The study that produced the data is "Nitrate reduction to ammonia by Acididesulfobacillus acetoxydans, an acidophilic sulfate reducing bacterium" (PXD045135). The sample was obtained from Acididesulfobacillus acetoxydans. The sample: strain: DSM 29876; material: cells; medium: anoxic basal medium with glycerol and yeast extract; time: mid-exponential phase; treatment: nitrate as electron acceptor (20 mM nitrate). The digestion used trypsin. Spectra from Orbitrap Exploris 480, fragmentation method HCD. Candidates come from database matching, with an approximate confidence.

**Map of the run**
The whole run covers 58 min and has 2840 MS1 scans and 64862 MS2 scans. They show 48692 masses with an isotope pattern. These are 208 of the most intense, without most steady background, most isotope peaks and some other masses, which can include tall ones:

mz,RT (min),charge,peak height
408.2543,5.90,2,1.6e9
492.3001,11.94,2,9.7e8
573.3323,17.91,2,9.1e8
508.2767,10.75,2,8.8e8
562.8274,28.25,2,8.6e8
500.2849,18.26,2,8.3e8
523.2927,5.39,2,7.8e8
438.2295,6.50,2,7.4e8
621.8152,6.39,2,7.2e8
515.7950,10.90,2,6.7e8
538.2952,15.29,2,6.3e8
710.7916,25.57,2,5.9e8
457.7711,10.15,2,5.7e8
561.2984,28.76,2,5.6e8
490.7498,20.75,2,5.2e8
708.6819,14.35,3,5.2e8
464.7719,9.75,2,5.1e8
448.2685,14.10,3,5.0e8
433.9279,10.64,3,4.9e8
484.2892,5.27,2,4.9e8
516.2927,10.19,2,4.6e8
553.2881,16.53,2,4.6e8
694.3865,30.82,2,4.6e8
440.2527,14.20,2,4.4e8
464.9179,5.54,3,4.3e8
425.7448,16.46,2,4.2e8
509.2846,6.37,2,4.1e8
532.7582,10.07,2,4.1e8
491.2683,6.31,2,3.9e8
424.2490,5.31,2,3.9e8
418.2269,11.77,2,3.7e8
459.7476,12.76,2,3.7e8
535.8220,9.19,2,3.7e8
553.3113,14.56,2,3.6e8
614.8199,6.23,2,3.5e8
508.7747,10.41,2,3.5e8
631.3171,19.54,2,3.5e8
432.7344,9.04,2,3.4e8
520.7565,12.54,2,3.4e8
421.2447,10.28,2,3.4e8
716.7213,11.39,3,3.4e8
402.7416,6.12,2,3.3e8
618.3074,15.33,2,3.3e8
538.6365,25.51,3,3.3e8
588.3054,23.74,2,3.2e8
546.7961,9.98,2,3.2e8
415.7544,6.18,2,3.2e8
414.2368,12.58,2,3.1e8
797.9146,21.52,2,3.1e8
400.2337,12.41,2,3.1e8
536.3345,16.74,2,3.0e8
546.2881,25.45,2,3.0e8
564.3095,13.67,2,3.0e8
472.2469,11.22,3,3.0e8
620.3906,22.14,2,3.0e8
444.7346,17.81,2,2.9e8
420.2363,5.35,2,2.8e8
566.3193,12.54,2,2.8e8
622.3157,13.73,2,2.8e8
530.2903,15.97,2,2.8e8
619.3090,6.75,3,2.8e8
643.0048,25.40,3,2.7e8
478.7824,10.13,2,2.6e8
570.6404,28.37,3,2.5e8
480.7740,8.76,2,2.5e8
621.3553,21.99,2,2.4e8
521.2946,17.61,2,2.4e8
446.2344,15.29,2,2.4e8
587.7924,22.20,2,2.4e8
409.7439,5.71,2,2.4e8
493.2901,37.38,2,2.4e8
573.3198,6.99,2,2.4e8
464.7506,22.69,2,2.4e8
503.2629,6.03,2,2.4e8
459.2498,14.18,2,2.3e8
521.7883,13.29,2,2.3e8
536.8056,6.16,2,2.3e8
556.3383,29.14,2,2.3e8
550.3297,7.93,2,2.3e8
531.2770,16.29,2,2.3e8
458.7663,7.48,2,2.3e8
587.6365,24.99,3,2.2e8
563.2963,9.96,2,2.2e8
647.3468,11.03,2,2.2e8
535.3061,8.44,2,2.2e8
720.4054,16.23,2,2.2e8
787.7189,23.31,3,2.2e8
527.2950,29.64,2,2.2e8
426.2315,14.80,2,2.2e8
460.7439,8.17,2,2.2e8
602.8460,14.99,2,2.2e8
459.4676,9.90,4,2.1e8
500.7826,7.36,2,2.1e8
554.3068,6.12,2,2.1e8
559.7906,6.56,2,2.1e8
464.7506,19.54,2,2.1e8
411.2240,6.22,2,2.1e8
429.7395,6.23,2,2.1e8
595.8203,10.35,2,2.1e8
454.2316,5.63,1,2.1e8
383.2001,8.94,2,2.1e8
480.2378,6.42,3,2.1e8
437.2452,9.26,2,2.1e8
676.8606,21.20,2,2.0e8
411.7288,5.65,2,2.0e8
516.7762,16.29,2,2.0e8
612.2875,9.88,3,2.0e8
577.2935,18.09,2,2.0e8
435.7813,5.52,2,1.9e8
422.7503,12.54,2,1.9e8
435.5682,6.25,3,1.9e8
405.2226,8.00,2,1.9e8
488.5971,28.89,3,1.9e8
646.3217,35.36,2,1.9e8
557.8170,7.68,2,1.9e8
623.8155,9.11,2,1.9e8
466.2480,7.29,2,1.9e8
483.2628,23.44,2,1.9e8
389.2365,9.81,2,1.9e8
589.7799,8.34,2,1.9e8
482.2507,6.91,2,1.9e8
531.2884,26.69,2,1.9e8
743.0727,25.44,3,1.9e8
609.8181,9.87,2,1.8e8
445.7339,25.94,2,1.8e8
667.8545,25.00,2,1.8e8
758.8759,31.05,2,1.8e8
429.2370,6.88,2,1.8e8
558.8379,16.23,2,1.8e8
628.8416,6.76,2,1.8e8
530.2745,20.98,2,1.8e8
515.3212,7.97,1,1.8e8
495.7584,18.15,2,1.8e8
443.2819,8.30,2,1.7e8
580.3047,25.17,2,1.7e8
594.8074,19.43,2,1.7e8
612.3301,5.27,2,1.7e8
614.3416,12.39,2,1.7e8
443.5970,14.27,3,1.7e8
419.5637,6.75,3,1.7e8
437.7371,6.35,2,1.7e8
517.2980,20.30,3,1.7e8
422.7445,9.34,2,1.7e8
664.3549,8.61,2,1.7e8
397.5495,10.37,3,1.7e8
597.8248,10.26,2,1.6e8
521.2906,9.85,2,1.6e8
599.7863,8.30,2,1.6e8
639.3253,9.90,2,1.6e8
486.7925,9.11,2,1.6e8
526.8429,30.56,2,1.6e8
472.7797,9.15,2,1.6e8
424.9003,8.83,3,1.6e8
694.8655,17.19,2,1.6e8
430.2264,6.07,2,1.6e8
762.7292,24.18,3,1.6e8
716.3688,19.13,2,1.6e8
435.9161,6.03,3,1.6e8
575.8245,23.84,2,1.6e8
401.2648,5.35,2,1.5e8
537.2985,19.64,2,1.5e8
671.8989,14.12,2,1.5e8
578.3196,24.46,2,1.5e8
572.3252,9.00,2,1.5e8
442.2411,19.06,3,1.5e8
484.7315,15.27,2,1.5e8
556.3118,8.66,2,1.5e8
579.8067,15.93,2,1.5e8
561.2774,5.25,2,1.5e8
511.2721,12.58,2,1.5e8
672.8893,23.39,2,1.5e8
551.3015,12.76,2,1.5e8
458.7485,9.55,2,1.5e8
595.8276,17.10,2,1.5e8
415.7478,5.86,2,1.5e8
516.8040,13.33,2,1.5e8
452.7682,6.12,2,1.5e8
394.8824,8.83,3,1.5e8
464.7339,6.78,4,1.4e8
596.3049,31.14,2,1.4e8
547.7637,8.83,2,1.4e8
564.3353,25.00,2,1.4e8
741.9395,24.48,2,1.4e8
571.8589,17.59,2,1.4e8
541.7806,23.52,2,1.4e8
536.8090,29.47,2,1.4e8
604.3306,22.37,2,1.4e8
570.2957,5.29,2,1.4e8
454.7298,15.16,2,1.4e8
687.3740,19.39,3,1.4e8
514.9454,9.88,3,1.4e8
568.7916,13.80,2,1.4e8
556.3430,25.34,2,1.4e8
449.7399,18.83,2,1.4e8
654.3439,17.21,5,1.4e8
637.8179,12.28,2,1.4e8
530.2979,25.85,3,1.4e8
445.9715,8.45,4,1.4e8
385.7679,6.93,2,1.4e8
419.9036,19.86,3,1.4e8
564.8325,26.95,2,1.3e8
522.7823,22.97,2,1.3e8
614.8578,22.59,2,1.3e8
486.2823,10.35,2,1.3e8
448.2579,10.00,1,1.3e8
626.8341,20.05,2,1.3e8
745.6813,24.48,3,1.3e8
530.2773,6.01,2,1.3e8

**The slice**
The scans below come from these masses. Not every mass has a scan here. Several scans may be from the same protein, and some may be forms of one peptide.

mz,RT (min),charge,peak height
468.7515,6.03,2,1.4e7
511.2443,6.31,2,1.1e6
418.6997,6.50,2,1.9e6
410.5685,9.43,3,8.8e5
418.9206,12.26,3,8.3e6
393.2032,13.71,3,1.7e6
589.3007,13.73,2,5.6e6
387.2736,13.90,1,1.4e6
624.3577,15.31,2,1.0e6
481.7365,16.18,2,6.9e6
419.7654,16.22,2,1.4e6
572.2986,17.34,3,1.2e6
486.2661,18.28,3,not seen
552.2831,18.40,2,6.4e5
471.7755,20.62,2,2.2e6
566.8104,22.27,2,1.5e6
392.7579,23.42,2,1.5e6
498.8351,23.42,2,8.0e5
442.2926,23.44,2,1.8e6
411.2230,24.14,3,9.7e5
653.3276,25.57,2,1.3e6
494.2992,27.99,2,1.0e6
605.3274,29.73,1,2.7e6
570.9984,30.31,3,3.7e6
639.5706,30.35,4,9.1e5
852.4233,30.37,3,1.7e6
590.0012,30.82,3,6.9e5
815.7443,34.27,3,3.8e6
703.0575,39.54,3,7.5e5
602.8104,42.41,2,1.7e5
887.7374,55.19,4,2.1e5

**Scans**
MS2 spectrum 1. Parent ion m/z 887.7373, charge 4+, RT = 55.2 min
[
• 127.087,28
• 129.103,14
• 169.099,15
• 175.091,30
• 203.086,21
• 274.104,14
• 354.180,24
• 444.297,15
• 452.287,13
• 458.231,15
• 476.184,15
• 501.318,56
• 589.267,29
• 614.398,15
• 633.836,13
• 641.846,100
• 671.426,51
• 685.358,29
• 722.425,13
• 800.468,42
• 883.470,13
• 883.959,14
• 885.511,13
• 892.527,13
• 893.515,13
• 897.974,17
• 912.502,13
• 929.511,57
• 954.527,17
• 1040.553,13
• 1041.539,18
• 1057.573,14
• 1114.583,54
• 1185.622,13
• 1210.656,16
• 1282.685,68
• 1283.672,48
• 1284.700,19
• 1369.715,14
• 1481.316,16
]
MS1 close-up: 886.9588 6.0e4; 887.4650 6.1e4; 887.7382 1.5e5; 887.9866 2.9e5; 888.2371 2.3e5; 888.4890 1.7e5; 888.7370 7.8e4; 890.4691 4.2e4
Marked peaks: 444.297 = y4; 501.318 = y5 +G; 614.398 = y6 +L; 671.426 = y7 +G; 800.468 = y8 +E; 929.511 = y9 +E; 1057.573 = y10 +Q; 1114.583 = y11 +G; 1185.622 = y12 +A; 1282.685 = y13 +P; 641.846 = y13++; 1369.715 = y14 +S; 685.358 = y14++; 203.086 = b2 +AM; 476.184 = b5 +SGE; 589.267 = b6 +L; 1040.553 = b10; 897.974 = b18++; 954.527 = b19++ +L; 1210.656 = y25-NH3++; 175.091 = a2; 883.470 = precursor-NH3++++; 169.099 = internal-PA; 274.104 = internal-SGE; 354.180 = internal-PAGQ; 452.287 = internal-PLLQ
Candidate: AMSGELPLLQAAQAVGKELLSASPAGQEEGLGGVLR (confidence 90%)
From: Acyl-CoA dehydrogenase member 9, mitochondrial (DEACI_1578, A0A8S0VX65)

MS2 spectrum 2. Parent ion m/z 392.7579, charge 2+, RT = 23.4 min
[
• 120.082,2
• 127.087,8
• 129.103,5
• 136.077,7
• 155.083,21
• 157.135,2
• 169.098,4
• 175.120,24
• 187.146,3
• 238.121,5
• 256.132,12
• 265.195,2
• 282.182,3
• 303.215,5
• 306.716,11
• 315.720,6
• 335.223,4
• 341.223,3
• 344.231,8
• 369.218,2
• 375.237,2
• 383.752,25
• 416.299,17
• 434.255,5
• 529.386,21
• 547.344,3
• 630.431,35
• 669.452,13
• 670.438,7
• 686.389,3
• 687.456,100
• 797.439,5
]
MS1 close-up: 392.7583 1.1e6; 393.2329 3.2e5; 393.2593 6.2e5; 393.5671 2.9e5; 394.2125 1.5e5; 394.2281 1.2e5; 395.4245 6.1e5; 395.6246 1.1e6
Marked peaks: 175.120 = y1 +R; 303.215 = y2 +K; 416.299 = y3 +L; 529.386 = y4 +L; 265.195 = y4++; 630.431 = y5 +T; 315.720 = y5++; 687.456 = y6 +G; 344.231 = y6++; 155.083 = b2 +PG; 256.132 = b3 +T; 369.218 = b4 +L; 306.716 = y5-H2O++; 669.452 = y6-H2O; 670.438 = y6-NH3; 335.223 = y6-H2O++; 238.121 = b3-H2O; 127.087 = a2; 341.223 = a4; 383.752 = precursor-H2O++
Candidate: PGTLLKR (confidence 99%)
From: Acyl-CoA dehydrogenase member 9, mitochondrial (DEACI_1578, A0A8S0VX65)

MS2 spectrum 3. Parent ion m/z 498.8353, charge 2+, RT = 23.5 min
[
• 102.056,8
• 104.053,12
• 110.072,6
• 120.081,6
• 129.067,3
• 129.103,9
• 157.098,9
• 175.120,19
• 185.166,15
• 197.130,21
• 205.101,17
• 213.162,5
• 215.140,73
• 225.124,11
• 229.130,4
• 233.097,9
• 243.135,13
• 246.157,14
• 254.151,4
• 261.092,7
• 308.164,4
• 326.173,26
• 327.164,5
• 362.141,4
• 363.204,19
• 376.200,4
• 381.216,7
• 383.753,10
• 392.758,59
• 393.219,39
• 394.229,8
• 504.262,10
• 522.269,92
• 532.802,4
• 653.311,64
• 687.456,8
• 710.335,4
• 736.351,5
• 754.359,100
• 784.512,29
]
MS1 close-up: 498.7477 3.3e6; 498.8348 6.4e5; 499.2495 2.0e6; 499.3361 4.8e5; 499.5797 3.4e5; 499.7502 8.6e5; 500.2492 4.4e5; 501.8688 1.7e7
Marked peaks: 175.120 = y1 +R; 687.456 = y6; 784.512 = y7 +P; 392.758 = y7++; 213.162 = b2 +LV; 383.753 = y7-H2O++; 185.166 = a2
Candidate: LVPGTLLKR (confidence 40%)
From: Acyl-CoA dehydrogenase member 9, mitochondrial (DEACI_1578, A0A8S0VX65), if the peptide is right

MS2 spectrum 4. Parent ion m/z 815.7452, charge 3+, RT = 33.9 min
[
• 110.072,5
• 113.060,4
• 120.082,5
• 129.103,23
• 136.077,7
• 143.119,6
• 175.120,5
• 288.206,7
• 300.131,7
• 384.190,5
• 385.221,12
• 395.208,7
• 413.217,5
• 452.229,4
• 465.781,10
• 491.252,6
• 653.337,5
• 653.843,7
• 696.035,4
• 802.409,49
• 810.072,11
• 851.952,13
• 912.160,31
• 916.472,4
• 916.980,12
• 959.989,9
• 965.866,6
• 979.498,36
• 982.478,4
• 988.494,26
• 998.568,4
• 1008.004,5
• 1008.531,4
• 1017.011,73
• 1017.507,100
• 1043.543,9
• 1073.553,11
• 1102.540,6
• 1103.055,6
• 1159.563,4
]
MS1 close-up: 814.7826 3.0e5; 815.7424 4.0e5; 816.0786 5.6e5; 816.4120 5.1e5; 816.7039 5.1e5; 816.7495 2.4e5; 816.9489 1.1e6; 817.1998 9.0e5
Marked peaks: 175.120 = y1 +R; 288.206 = y2 +L; 653.843 = y11++; 802.409 = y14++ +PAE; 851.952 = y15++ +V; 916.472 = y16++ +E; 959.989 = y17++ +S; 988.494 = y18++ +G; 1017.011 = y19++ +G; 1073.553 = y20++ +L; 300.131 = b5; 413.217 = b6 +L; 979.498 = y18-H2O++; 1008.004 = y19-H2O++; 395.208 = b6-H2O; 452.229 = b7-H2O; 385.221 = a6; 810.072 = precursor-NH3+++; 120.082 = Imm-F; 1017.507 = y19++ M+1
Candidate: GAGGGLGGSEVPAEGEFSRLEAELR (confidence 90%)
From: Methionine biosynthesis MetW (DEACI_0197, A0A8S0WVG6)

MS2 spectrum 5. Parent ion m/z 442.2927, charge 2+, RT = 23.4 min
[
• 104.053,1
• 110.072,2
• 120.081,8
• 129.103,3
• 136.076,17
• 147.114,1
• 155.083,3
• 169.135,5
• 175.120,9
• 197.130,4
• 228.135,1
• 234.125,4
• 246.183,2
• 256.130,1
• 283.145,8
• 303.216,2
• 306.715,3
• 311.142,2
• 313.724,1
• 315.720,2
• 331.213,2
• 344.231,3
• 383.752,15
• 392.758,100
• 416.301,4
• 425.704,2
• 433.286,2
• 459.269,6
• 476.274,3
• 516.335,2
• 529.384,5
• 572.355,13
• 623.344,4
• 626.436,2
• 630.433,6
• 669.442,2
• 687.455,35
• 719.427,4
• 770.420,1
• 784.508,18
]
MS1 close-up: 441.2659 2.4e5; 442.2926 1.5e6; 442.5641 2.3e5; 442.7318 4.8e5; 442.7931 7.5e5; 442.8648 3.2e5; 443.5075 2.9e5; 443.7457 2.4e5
Compared with scan 2, this peptide measures about 99.07 Da heavier. The two peak together, so the shorter may have broken off the longer in the ion source. Shared peaks include scan 2's y1, y2, y3, y4, y5, y5++, y6 and y6++.
Marked peaks: 175.120 = y1 +R; 303.216 = y2 +K; 416.301 = y3 +L; 529.384 = y4 +L; 630.433 = y5 +T; 315.720 = y5++; 687.455 = y6 +G; 344.231 = y6++; 784.508 = y7 +P; 392.758 = y7++; 197.130 = b2 +VP; 306.715 = y5-H2O++; 669.442 = y6-H2O; 383.752 = y7-H2O++; 169.135 = a2; 433.286 = precursor-H2O++; 155.083 = internal-PG; 256.130 = internal-PGT
Candidate: VPGTLLKR (confidence 99%)
From: Acyl-CoA dehydrogenase member 9, mitochondrial (DEACI_1578, A0A8S0VX65)

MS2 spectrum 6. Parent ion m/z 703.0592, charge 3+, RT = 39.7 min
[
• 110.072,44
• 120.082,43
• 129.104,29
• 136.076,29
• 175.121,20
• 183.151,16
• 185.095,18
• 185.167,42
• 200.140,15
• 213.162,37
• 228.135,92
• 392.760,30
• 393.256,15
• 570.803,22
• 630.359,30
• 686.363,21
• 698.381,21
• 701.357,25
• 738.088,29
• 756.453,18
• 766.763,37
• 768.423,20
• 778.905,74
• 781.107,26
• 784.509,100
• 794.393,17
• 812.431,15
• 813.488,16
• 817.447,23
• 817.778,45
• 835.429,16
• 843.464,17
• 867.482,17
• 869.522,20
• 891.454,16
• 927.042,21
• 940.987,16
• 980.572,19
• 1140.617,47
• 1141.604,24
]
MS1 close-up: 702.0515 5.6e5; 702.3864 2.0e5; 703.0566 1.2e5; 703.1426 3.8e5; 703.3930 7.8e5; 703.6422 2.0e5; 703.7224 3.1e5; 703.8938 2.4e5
Marked peaks: 175.121 = y1 +R; 630.359 = y6; 843.464 = y8 +NV; 1140.617 = y11 +PAE; 570.803 = y11++; 228.135 = b2 +QV; 698.381 = b6; 200.140 = a2
Candidate: QVILEDVAVPAENVVGELGR (confidence 90%)
From: Acyl-CoA dehydrogenase member 9, mitochondrial (DEACI_1578, A0A8S0VX65)

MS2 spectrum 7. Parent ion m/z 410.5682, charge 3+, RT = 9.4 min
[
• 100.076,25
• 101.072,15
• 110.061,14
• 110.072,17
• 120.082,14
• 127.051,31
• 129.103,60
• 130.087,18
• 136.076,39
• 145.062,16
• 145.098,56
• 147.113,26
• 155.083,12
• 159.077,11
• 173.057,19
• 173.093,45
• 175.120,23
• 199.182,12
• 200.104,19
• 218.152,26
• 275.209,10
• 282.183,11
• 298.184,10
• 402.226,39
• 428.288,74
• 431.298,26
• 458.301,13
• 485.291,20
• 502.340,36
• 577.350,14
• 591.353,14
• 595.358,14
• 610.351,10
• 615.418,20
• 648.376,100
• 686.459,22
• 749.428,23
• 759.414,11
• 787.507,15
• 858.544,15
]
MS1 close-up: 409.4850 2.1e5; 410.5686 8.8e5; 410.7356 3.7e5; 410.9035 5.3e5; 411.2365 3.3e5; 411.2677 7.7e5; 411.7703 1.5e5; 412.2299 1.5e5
Marked peaks: 147.113 = y1 +K; 275.209 = y2 +K; 431.298 = y4 +GV; 502.340 = y5 +A; 615.418 = y6 +L; 686.459 = y7 +A; 787.507 = y8 +T; 858.544 = y9 +A; 173.057 = b2 +GD; 129.103 = y1-H2O; 130.087 = y1-NH3; 485.291 = y10-NH3++; 145.062 = a2; 101.072 = Imm-Q
Candidate: GDAQATALAGVKK (confidence 99%)
From: Acyl-CoA dehydrogenase member 9, mitochondrial (DEACI_1578, A0A8S0VX65)

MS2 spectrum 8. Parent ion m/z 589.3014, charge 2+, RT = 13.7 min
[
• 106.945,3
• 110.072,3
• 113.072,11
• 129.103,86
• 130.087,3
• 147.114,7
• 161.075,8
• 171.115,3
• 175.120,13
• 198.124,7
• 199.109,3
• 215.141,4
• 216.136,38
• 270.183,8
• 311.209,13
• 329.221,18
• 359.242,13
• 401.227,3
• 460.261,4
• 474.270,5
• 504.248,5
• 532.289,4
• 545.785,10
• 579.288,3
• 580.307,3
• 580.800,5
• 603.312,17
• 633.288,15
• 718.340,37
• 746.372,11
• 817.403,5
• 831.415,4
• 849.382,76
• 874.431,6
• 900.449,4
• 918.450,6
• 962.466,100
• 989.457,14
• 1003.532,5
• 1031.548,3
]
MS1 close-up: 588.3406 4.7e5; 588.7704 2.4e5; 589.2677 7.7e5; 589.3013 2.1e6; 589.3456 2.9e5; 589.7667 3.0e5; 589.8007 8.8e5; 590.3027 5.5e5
Marked peaks: 175.120 = y1 +R; 359.242 = y3 +AL; 474.270 = y4 +D; 603.312 = y5 +E; 718.340 = y6 +D; 849.382 = y7 +M; 962.466 = y8 +L; 545.785 = y9++ +K; 216.136 = b2 +SK; 329.221 = b3 +L; 460.261 = b4 +M; 198.124 = b2-H2O; 199.109 = b2-NH3; 311.209 = b3-H2O
Candidate: SKLMDEDALR (confidence 99%)
From: Bifunctional protein PyrR (pyrR, A0A8S0X6W9)

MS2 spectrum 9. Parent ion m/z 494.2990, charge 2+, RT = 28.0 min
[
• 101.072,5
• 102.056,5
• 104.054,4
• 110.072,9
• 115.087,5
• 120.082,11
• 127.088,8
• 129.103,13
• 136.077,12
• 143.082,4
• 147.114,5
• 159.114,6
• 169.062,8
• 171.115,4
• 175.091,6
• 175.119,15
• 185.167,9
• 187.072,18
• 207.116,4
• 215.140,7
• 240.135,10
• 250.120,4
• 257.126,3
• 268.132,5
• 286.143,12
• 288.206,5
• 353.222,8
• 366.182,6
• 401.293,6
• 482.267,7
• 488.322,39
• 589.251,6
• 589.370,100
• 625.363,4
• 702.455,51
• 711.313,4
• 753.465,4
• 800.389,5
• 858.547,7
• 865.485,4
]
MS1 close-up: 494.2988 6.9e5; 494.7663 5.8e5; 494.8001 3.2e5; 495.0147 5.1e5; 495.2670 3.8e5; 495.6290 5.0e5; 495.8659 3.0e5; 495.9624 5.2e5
Marked peaks: 175.119 = y1 +R; 288.206 = y2 +L; 401.293 = y3 +L; 488.322 = y4 +S; 589.370 = y5 +T; 702.455 = y6 +I; 858.547 = y8 +GV; 187.072 = b2 +EG; 286.143 = b3 +V; 169.062 = b2-H2O; 268.132 = b3-H2O; 482.267 = b5-H2O; 102.056 = a1; 215.140 = internal-IT
Candidate: EGVITSLLR (confidence 99%)
From: Acyl-CoA dehydrogenase member 9, mitochondrial (DEACI_1578, A0A8S0VX65)

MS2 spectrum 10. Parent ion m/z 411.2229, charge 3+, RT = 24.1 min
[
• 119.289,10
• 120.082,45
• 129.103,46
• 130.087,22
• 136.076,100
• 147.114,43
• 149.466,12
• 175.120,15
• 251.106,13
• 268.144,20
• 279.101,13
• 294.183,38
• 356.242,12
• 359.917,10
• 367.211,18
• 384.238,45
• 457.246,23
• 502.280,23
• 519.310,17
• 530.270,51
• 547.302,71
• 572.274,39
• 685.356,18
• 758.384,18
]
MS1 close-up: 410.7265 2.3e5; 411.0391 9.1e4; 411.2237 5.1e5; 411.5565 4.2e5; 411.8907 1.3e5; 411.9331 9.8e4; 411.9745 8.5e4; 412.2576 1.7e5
Marked peaks: 147.114 = y1 +K; 294.183 = y2 +F; 457.246 = y3 +Y; 572.274 = y4 +D; 685.356 = y5 +L; 384.238 = b3 +QRV; 547.302 = b4 +Y; 129.103 = y1-H2O; 130.087 = y1-NH3; 268.144 = b2-NH3; 367.211 = b3-NH3; 530.270 = b4-NH3; 758.384 = b6-NH3; 356.242 = a3; 519.310 = a4; 251.106 = internal-DY-CO; 279.101 = internal-DY; 120.082 = Imm-F; 136.076 = Imm-Y
Candidate: QRVYLDYFK (confidence 99%)
From: Methionine biosynthesis MetW (DEACI_0197, A0A8S0WVG6)

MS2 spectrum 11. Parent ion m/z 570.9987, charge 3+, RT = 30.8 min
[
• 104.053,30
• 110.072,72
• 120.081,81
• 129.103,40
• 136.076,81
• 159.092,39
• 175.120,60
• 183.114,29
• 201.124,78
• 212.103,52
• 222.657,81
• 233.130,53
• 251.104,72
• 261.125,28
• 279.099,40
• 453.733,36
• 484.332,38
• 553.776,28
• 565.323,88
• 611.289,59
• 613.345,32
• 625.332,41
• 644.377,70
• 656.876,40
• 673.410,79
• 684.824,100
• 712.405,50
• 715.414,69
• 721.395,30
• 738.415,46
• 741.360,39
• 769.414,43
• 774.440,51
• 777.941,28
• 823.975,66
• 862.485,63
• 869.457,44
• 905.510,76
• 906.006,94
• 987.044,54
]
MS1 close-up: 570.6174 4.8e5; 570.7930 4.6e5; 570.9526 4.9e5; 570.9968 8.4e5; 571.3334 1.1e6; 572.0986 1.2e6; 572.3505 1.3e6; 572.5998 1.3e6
Marked peaks: 175.120 = y1 +R; 222.657 = y3++ +RL; 656.876 = y11++; 721.395 = y12++ +E; 777.941 = y13++ +L; 625.332 = b5; 738.415 = b6 +L; 869.457 = b7 +M; 613.345 = y5-NH3; 712.405 = y6-NH3; 565.323 = precursor-NH3+++; 104.053 = Imm-M
Candidate: RLEPELMLVADRLR (confidence 99%)
From: Methionine biosynthesis MetW (DEACI_0197, A0A8S0WVG6)

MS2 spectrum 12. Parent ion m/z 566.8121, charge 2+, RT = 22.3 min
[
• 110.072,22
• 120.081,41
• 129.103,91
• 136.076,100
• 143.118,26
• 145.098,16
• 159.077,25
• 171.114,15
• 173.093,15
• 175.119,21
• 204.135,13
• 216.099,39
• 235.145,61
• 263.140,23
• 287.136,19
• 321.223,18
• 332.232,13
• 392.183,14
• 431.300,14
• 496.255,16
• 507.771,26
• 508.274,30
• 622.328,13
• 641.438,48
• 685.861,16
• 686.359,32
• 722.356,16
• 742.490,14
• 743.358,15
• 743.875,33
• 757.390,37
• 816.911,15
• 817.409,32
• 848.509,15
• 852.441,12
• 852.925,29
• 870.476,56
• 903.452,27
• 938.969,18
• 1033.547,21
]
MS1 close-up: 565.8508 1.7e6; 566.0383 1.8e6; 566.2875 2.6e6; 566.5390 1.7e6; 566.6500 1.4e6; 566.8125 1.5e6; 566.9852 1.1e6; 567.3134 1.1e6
Marked peaks: 204.135 = y2 +GK; 332.232 = y3 +K; 757.390 = y6 +DYF; 870.476 = y7 +L; 1033.547 = y8 +Y; 263.140 = b2 +VY; 129.103 = y1-H2O; 235.145 = a2; 392.183 = internal-YLD; 120.081 = Imm-F; 136.076 = Imm-Y
Candidate: VYLDYFKGK (confidence 99%)
From: Methionine biosynthesis MetW (DEACI_0197, A0A8S0WVG6)
Probable second peptide in the scan: GYKFPEYATPIKVGK, charge 3, m/z 566.65; its peaks: 431.300 = y4; 496.255 = b4; 641.438 = y6; 722.356 = b6; 742.490 = y7

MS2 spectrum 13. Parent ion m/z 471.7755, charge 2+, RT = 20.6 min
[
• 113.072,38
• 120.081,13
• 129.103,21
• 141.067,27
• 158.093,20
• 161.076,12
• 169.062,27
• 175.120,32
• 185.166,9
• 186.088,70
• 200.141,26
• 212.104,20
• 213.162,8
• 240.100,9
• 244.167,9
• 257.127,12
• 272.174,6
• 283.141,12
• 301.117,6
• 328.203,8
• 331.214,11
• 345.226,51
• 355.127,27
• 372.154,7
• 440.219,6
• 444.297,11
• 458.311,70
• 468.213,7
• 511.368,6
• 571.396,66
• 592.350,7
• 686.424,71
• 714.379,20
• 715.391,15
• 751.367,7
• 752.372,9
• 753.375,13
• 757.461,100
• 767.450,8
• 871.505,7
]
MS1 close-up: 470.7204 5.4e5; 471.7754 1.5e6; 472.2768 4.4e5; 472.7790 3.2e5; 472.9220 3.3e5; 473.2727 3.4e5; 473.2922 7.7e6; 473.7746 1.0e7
Marked peaks: 175.120 = y1 +R; 345.226 = y3 +GL; 458.311 = y4 +I; 571.396 = y5 +L; 686.424 = y6 +D; 757.461 = y7 +A; 871.505 = y8 +N; 186.088 = b2 +AN; 257.127 = b3 +A; 372.154 = b4 +D; 328.203 = y3-NH3; 169.062 = b2-NH3; 240.100 = b3-NH3; 355.127 = b4-NH3; 468.213 = b5-NH3; 158.093 = a2; 301.117 = internal-NAD
Candidate: ANADLIGLR (confidence 99%)
From: Acyl-CoA dehydrogenase member 9, mitochondrial (DEACI_1578, A0A8S0VX65)

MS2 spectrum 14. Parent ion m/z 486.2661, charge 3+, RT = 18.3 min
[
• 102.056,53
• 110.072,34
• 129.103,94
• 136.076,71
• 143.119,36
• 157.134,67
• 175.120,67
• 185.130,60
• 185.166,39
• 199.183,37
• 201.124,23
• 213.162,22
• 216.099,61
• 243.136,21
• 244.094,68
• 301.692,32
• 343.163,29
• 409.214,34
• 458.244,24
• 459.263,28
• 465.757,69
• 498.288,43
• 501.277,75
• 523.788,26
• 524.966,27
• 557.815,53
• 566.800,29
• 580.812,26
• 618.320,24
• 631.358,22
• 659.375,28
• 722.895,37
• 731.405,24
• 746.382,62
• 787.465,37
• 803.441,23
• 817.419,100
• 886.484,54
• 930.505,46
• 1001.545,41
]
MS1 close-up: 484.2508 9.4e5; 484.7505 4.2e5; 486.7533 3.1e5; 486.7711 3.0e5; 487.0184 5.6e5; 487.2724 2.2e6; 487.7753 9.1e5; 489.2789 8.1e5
Marked peaks: 175.120 = y1 +R; 631.358 = y5; 746.382 = y6 +D; 817.419 = y7 +A; 409.214 = y7++; 930.505 = y8 +L; 465.757 = y8++; 1001.545 = y9 +A; 501.277 = y9++; 557.815 = y10++ +L; 244.094 = b2 +NE; 343.163 = b3 +V; 216.099 = a2; 157.134 = internal-LA-CO; 185.130 = internal-LA; 185.166 = internal-VL-CO; 213.162 = internal-VL; 102.056 = Imm-E
Candidate: NEVLALADEQAKR (confidence 99%)
From: Methionine biosynthesis MetW (DEACI_0197, A0A8S0WVG6)

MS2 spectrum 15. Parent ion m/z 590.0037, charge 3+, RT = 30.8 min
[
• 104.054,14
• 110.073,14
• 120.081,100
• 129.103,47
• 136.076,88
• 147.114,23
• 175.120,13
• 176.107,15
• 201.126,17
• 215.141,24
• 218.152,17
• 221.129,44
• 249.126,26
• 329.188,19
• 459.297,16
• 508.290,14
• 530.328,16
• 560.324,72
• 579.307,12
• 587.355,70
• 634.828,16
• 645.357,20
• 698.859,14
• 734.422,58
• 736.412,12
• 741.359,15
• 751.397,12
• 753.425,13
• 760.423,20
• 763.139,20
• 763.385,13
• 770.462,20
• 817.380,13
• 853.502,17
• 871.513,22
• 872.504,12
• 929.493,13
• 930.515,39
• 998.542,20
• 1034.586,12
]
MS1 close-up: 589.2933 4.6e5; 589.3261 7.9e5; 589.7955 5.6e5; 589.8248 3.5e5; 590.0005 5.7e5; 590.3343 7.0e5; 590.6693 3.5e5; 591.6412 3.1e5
Marked peaks: 147.114 = y1 +K; 218.152 = y2 +A; 459.297 = y4 +IQ; 530.328 = y5 +A; 587.355 = y6 +G; 734.422 = y7 +F; 998.542 = y9 +TY; 560.324 = b5; 329.188 = b6++ +P; 770.462 = b7 +L; 871.513 = b8 +T; 1034.586 = b9 +Y; 129.103 = y1-H2O; 201.126 = y2-NH3; 753.425 = b7-NH3; 853.502 = b8-H2O; 215.141 = internal-LT; 120.081 = Imm-F; 136.076 = Imm-Y
Candidate: KQFGVPLTYFGAIQAK (confidence 99%)
From: Acyl-CoA dehydrogenase member 9, mitochondrial (DEACI_1578, A0A8S0VX65)

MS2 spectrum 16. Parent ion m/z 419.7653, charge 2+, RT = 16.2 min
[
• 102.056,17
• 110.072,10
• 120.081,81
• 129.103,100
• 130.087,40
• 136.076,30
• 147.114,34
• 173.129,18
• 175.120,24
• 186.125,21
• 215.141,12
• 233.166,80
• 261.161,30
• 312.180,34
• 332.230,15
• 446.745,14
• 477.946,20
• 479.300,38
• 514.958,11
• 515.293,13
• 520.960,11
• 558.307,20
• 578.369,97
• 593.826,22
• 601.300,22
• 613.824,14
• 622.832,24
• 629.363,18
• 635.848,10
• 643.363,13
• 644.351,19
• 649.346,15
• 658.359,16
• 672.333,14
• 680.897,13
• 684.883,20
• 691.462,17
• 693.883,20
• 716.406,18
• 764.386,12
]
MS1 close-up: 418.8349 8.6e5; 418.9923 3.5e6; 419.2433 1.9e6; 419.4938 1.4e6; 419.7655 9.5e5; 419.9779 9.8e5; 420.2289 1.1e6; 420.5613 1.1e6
Marked peaks: 147.114 = y1 +K; 332.230 = y3 +GK; 479.300 = y4 +F; 578.369 = y5 +V; 691.462 = y6 +I; 261.161 = b2 +FI; 129.103 = y1-H2O; 130.087 = y1-NH3; 233.166 = a2; 186.125 = internal-GK; 120.081 = Imm-F
Candidate: FIVFGKK (confidence 98%)
From: Methionine biosynthesis MetW (DEACI_0197, A0A8S0WVG6)

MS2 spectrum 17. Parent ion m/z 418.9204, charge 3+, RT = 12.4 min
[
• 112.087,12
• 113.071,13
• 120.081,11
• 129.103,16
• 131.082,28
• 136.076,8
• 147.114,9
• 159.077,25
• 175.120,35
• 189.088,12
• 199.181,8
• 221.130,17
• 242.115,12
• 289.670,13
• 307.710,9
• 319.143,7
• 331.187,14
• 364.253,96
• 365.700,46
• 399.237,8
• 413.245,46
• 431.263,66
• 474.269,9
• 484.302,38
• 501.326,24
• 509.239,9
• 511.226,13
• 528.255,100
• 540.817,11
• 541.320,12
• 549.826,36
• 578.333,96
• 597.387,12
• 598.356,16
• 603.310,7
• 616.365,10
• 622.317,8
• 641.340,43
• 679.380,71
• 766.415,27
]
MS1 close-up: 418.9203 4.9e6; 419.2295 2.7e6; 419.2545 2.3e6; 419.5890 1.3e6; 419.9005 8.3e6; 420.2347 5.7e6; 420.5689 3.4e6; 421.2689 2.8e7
Marked peaks: 175.120 = y1 +R; 501.326 = y4 +GLR; 307.710 = y5++ +I; 364.253 = y6++ +L; 549.826 = y10++; 528.255 = b5; 641.340 = b6 +L; 540.817 = b10++; 484.302 = y4-NH3; 597.387 = y5-NH3; 511.226 = b5-NH3; 413.245 = precursor-NH3+++; 112.087 = Imm-R-NH3; 541.320 = b10++ M+1
Candidate: RANADLIGLRR (confidence 99%)
From: Acyl-CoA dehydrogenase member 9, mitochondrial (DEACI_1578, A0A8S0VX65)
Probable second peptide in the scan: ASTFGNLK, charge 2, m/z 419.23; its peaks: 147.114 = y1; 159.077 = b2; 431.263 = y4; 578.333 = y5; 679.380 = y6; 766.415 = y7

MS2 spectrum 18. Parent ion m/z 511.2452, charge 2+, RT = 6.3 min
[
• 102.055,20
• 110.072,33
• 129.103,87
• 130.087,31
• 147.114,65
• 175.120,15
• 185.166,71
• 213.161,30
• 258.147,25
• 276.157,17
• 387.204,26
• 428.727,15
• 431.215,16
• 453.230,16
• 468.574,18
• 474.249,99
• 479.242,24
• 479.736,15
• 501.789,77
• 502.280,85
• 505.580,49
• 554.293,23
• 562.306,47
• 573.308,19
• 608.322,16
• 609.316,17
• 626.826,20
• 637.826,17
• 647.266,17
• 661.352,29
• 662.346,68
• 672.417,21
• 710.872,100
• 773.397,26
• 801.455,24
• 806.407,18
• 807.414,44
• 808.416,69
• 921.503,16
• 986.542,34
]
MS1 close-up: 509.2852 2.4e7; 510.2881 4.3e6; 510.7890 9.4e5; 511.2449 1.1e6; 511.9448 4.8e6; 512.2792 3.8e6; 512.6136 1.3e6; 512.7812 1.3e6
Marked peaks: 147.114 = y1 +K; 276.157 = y2 +E; 773.397 = y6; 387.204 = y6++; 647.266 = b5; 129.103 = y1-H2O; 130.087 = y1-NH3; 258.147 = y2-H2O; 479.242 = precursor-CH4SO++; 102.055 = Imm-E; 110.072 = Imm-H
Candidate: M[Oxidation]THNFVEK (confidence 99%)
From: Acyl-CoA dehydrogenase member 9, mitochondrial (DEACI_1578, A0A8S0VX65)

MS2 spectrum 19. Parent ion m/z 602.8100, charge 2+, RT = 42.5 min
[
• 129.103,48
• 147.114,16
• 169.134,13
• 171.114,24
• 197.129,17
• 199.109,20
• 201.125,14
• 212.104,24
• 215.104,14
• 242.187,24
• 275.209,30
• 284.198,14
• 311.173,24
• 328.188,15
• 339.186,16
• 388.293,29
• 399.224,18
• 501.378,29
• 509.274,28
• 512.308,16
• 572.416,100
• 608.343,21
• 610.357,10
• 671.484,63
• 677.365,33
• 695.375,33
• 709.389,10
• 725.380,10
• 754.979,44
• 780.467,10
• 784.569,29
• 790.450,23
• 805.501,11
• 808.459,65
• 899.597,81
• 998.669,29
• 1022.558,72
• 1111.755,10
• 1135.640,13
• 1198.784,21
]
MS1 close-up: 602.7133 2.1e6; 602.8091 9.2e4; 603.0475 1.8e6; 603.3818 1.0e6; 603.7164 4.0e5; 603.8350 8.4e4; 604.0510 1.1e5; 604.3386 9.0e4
Marked peaks: 147.114 = y1 +K; 171.114 = b2 +GL; 284.198 = b3 +L; 399.224 = b4 +D; 129.103 = y1-H2O; 709.389 = b7-H2O
Candidate: GLLDSK[Acetyl]ADESK (confidence 50%)
From: Methionine biosynthesis MetW (DEACI_0197, A0A8S0WVG6), if the peptide is right
Probable second peptide in the scan: VPTPNVSLVDLVAILKK, charge 3, m/z 602.71; its peaks: 197.129 = b2; 275.209 = y2; 388.293 = y3; 501.378 = y4; 509.274 = b5; 572.416 = y5; 608.343 = b6; 671.484 = y6; 695.375 = b7; 784.569 = y7; 808.459 = b8; 899.597 = y8; 1022.558 = b10; 1135.640 = b11; 1198.784 = y11

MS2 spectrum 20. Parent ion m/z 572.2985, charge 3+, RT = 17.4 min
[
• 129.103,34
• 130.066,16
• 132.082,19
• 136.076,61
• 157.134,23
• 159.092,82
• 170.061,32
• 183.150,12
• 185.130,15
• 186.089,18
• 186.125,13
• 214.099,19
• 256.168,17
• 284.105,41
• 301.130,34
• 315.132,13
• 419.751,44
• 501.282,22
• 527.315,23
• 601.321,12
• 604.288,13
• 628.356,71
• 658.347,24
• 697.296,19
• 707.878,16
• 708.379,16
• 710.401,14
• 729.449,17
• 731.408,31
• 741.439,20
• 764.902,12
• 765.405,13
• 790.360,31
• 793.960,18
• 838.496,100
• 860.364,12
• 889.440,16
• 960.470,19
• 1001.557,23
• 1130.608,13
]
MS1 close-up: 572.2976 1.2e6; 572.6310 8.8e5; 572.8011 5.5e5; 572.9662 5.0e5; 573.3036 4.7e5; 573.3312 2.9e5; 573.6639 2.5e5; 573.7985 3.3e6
Marked peaks: 527.315 = y4; 628.356 = y5 +T; 741.439 = y6 +I; 838.496 = y7 +P; 419.751 = y7++; 1001.557 = y8 +Y; 501.282 = y8++; 1130.608 = y9 +E; 601.321 = y10++ +A; 658.347 = y11++ +N; 707.878 = y12++ +V; 764.902 = y13++ +N; 301.130 = b2 +WN; 129.103 = y1-H2O; 284.105 = b2-NH3; 697.296 = b6-NH3; 860.364 = b7-NH3; 186.089 = internal-NA; 315.132 = internal-NAE; 136.076 = Imm-Y; 159.092 = Imm-W; 708.379 = y12++ M+1; 765.405 = y13++ M+1
Candidate: WNVNAEYPITSHRK (confidence 99%)
From: Methionine biosynthesis MetW (DEACI_0197, A0A8S0WVG6)

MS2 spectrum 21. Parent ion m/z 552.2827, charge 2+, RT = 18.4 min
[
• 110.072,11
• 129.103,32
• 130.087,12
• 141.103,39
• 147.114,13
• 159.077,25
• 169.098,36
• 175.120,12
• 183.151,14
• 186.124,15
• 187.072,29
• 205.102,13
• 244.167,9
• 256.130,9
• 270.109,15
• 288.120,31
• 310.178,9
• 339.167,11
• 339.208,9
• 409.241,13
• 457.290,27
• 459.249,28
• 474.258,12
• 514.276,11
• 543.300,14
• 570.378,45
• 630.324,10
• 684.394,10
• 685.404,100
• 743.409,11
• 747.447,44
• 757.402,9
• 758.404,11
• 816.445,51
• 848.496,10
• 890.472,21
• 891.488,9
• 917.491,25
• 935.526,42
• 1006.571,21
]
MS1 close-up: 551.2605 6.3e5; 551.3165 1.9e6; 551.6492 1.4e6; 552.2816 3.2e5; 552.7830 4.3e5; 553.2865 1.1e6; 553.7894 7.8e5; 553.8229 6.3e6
Marked peaks: 147.114 = y1 +K; 244.167 = y2 +P; 457.290 = y4 +GR; 570.378 = y5 +L; 685.404 = y6 +D; 816.445 = y7 +M; 917.491 = y8 +T; 459.249 = y8++; 187.072 = b2 +DA; 288.120 = b3 +T; 129.103 = y1-H2O; 130.087 = y1-NH3; 270.109 = b3-H2O; 159.077 = a2
Candidate: DATMDLGRPK (confidence 99%)
From: Bifunctional protein PyrR (pyrR, A0A8S0X6W9)

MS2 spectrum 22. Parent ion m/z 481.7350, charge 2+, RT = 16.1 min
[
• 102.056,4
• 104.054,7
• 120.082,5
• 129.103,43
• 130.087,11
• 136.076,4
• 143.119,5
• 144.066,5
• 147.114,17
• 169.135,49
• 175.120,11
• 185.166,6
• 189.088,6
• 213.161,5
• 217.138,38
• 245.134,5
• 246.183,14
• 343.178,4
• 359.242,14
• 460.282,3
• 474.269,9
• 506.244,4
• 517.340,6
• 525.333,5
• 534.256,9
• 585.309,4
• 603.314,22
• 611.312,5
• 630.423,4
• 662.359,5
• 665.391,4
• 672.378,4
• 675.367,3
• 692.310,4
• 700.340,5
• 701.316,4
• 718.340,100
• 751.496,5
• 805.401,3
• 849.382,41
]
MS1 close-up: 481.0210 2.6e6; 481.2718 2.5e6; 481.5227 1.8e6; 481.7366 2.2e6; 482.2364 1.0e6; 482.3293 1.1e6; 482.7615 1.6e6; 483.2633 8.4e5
Against scan 8, the neutral mass is about 215.13 Da lighter. Recurring here: that scan's y1, y3, y4, y5, y6 and y7. Shifted by that mass: that scan's b4 to 245.134 (b2 here).
Marked peaks: 175.120 = y1 +R; 359.242 = y3 +AL; 474.269 = y4 +D; 603.314 = y5 +E; 718.340 = y6 +D; 849.382 = y7 +M; 245.134 = b2 +LM; 701.316 = y6-NH3; 217.138 = a2; 102.056 = Imm-E; 104.054 = Imm-M
Candidate: LMDEDALR (confidence 99%)
From: Bifunctional protein PyrR (pyrR, A0A8S0X6W9)

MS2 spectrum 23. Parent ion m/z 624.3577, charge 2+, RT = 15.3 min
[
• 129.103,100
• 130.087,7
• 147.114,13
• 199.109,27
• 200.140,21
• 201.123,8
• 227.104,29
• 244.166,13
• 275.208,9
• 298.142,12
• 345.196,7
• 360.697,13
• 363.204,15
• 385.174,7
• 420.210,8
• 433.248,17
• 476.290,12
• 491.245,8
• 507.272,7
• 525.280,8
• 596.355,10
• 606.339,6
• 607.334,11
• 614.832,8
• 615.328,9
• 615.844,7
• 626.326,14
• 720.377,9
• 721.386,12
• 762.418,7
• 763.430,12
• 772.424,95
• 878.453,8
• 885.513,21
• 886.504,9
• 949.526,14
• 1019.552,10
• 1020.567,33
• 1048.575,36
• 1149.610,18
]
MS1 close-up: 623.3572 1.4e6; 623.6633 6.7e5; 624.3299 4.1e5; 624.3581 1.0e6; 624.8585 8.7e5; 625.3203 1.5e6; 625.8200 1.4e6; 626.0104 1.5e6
Marked peaks: 147.114 = y1 +K; 420.210 = y4 +SGE; 491.245 = y5 +A; 772.424 = y8 +PAL; 885.513 = y9 +L; 1048.575 = y10 +Y; 200.140 = b2 +AK; 363.204 = b3 +Y; 476.290 = b4 +L; 129.103 = y1-H2O; 130.087 = y1-NH3; 345.196 = b3-H2O; 615.844 = precursor-NH3++
Candidate: AKYLPALASGEK (confidence 99%)
From: Acyl-CoA dehydrogenase member 9, mitochondrial (DEACI_1578, A0A8S0VX65)

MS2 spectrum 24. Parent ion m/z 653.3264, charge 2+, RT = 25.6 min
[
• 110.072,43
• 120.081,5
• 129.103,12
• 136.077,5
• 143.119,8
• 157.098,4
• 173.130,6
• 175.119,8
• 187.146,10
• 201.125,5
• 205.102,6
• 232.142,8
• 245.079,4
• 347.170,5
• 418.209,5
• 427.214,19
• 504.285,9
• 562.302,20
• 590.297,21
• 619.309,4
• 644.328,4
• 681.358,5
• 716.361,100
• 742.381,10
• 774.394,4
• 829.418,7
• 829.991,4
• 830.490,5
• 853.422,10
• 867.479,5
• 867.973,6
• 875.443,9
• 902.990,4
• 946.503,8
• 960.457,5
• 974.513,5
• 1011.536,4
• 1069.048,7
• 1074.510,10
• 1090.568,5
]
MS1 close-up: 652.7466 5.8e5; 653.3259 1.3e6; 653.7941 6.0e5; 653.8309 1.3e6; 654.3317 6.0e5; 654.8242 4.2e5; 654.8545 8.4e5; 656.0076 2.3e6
Marked peaks: 175.119 = y1 +R; 504.285 = y4 +ELS; 619.309 = y5 +D; 716.361 = y6 +P; 853.422 = y7 +H; 427.214 = y7++; 590.297 = b5; 418.209 = y7-H2O++; 562.302 = a5; 644.328 = precursor-H2O++; 173.130 = internal-LS-CO; 201.125 = internal-LS; 245.079 = internal-DE; 110.072 = Imm-H
Candidate: [Gln->pyro-Glu]-QLDLHPDELSR (confidence 99%)
From: Methionine biosynthesis MetW (DEACI_0197, A0A8S0WVG6)

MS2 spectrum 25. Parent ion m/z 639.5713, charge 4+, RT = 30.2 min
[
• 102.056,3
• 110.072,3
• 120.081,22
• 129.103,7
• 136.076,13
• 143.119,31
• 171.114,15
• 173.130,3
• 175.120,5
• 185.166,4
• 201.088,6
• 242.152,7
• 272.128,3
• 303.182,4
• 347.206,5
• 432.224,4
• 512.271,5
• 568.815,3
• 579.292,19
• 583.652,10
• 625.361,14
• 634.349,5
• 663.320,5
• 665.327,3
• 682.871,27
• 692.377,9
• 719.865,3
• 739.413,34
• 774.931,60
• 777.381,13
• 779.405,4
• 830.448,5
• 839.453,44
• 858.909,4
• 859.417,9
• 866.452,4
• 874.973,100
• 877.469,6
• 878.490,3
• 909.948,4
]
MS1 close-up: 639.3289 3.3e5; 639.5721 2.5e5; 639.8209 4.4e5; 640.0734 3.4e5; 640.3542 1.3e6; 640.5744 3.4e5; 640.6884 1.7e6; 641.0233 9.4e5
Marked peaks: 175.120 = y1 +R; 303.182 = y2 +Q; 432.224 = y3 +E; 579.292 = y4 +F; 692.377 = y5 +L; 839.453 = y6 +F; 663.320 = b11++; 719.865 = b12++ +I; 777.381 = b13++ +D; 858.909 = b14++ +Y; 185.166 = a2; 102.056 = Imm-E; 120.081 = Imm-F; 136.076 = Imm-Y
Candidate: LVREDKEENPDIDYFLFEQR (confidence 90%)
From: Methionine biosynthesis MetW (DEACI_0197, A0A8S0WVG6)

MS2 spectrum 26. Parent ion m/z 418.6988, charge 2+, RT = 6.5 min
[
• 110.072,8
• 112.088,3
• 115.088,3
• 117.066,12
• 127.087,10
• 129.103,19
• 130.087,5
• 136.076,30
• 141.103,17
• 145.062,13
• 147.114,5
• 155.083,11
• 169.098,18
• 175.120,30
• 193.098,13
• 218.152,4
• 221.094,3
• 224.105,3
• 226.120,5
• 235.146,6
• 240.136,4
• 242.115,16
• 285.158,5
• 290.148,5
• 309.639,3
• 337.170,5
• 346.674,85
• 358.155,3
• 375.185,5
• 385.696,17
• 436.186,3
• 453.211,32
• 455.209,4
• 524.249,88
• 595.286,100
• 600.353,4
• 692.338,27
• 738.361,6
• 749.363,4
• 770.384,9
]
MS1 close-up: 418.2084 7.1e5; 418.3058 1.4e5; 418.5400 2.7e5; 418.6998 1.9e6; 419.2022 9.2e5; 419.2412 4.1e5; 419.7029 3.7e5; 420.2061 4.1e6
Marked peaks: 175.120 = y1 +R; 290.148 = y2 +D; 453.211 = y3 +Y; 524.249 = y4 +A; 595.286 = y5 +A; 692.338 = y6 +P; 346.674 = y6++; 749.363 = y7 +G; 375.185 = y7++; 145.062 = b2 +SG; 242.115 = b3 +P; 436.186 = y3-NH3; 224.105 = b3-H2O; 117.066 = a2; 127.087 = internal-GP-CO; 141.103 = internal-PA-CO; 155.083 = internal-GP; 169.098 = internal-PA; 226.120 = internal-GPA; 240.136 = internal-PAA; 112.088 = Imm-R-NH3; 136.076 = Imm-Y
Candidate: SGPAAYDR (confidence 99%)
From: Succinate dehydrogenase cytochrome b558 subunit (DEACI_2529, A0A8S0W8J4)

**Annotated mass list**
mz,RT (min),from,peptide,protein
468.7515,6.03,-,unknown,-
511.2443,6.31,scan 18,M[Oxidation]THNFVEK,"Acyl-CoA dehydrogenase member 9, mitochondrial (A0A8S0VX65)"
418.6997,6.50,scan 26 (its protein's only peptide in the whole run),SGPAAYDR,Succinate dehydrogenase cytochrome b558 subunit (A0A8S0W8J4) (rests on one peptide)
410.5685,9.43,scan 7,GDAQATALAGVKK,"Acyl-CoA dehydrogenase member 9, mitochondrial (A0A8S0VX65)"
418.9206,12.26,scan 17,RANADLIGLRR,"Acyl-CoA dehydrogenase member 9, mitochondrial (A0A8S0VX65)"
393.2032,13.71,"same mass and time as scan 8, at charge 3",SKLMDEDALR,pyrR
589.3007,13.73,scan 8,SKLMDEDALR,pyrR
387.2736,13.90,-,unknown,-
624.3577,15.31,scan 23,AKYLPALASGEK,"Acyl-CoA dehydrogenase member 9, mitochondrial (A0A8S0VX65)"
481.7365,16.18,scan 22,LMDEDALR,pyrR
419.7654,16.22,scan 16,FIVFGKK,Methionine biosynthesis MetW (A0A8S0WVG6)
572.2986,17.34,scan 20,WNVNAEYPITSHRK,Methionine biosynthesis MetW (A0A8S0WVG6)
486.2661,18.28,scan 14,NEVLALADEQAKR,Methionine biosynthesis MetW (A0A8S0WVG6)
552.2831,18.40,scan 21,DATMDLGRPK,pyrR
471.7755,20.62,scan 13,ANADLIGLR,"Acyl-CoA dehydrogenase member 9, mitochondrial (A0A8S0VX65)"
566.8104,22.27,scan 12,VYLDYFKGK,Methionine biosynthesis MetW (A0A8S0WVG6)
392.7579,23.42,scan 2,PGTLLKR,"Acyl-CoA dehydrogenase member 9, mitochondrial (A0A8S0VX65)"
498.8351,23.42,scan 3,LVPGTLLKR (only a guess),"Acyl-CoA dehydrogenase member 9, mitochondrial (A0A8S0VX65), if the peptide is right"
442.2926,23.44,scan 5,VPGTLLKR,"Acyl-CoA dehydrogenase member 9, mitochondrial (A0A8S0VX65)"
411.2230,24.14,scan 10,QRVYLDYFK,Methionine biosynthesis MetW (A0A8S0WVG6)
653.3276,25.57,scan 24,[Gln->pyro-Glu]-QLDLHPDELSR,Methionine biosynthesis MetW (A0A8S0WVG6)
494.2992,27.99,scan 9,EGVITSLLR,"Acyl-CoA dehydrogenase member 9, mitochondrial (A0A8S0VX65)"
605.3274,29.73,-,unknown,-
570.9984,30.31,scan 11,RLEPELMLVADRLR,Methionine biosynthesis MetW (A0A8S0WVG6)
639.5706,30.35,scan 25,LVREDKEENPDIDYFLFEQR,Methionine biosynthesis MetW (A0A8S0WVG6)
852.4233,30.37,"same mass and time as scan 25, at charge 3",LVREDKEENPDIDYFLFEQR,Methionine biosynthesis MetW (A0A8S0WVG6)
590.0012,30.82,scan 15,KQFGVPLTYFGAIQAK,"Acyl-CoA dehydrogenase member 9, mitochondrial (A0A8S0VX65)"
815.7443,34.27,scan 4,GAGGGLGGSEVPAEGEFSRLEAELR,Methionine biosynthesis MetW (A0A8S0WVG6)
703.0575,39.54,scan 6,QVILEDVAVPAENVVGELGR,"Acyl-CoA dehydrogenase member 9, mitochondrial (A0A8S0VX65)"
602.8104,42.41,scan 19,GLLDSK[Acetyl]ADESK (only a guess),"Methionine biosynthesis MetW (A0A8S0WVG6), if the peptide is right"
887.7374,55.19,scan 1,AMSGELPLLQAAQAVGKELLSASPAGQEEGLGGVLR,"Acyl-CoA dehydrogenase member 9, mitochondrial (A0A8S0VX65)"

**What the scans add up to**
- Scans 1, 2, 5, 6, 7, 9, 13, 15, 17, 18 and 23: 11 peptides of Acyl-CoA dehydrogenase member 9, mitochondrial (DEACI_1578, A0A8S0VX65). These scans cover residues 40-47, 61-69, 133-144, 233-252, 291-306, 413-456, 552-564 and 568-578 of its 593 residues. Scan 3 may belong here too.
- Scans 4, 10, 11, 12, 14, 16, 20, 24 and 25: 9 peptides of Methionine biosynthesis MetW (DEACI_0197, A0A8S0WVG6). These scans cover residues 30-54, 60-73, 78-84, 233-259, 281-300, 312-322 and 463-473 of its 518 residues. Scan 19 may belong here too.
- Scans 8, 21 and 22: 3 peptides of Bifunctional protein PyrR (pyrR, A0A8S0X6W9). These scans cover residues 7-16 and 119-128 of its 184 residues.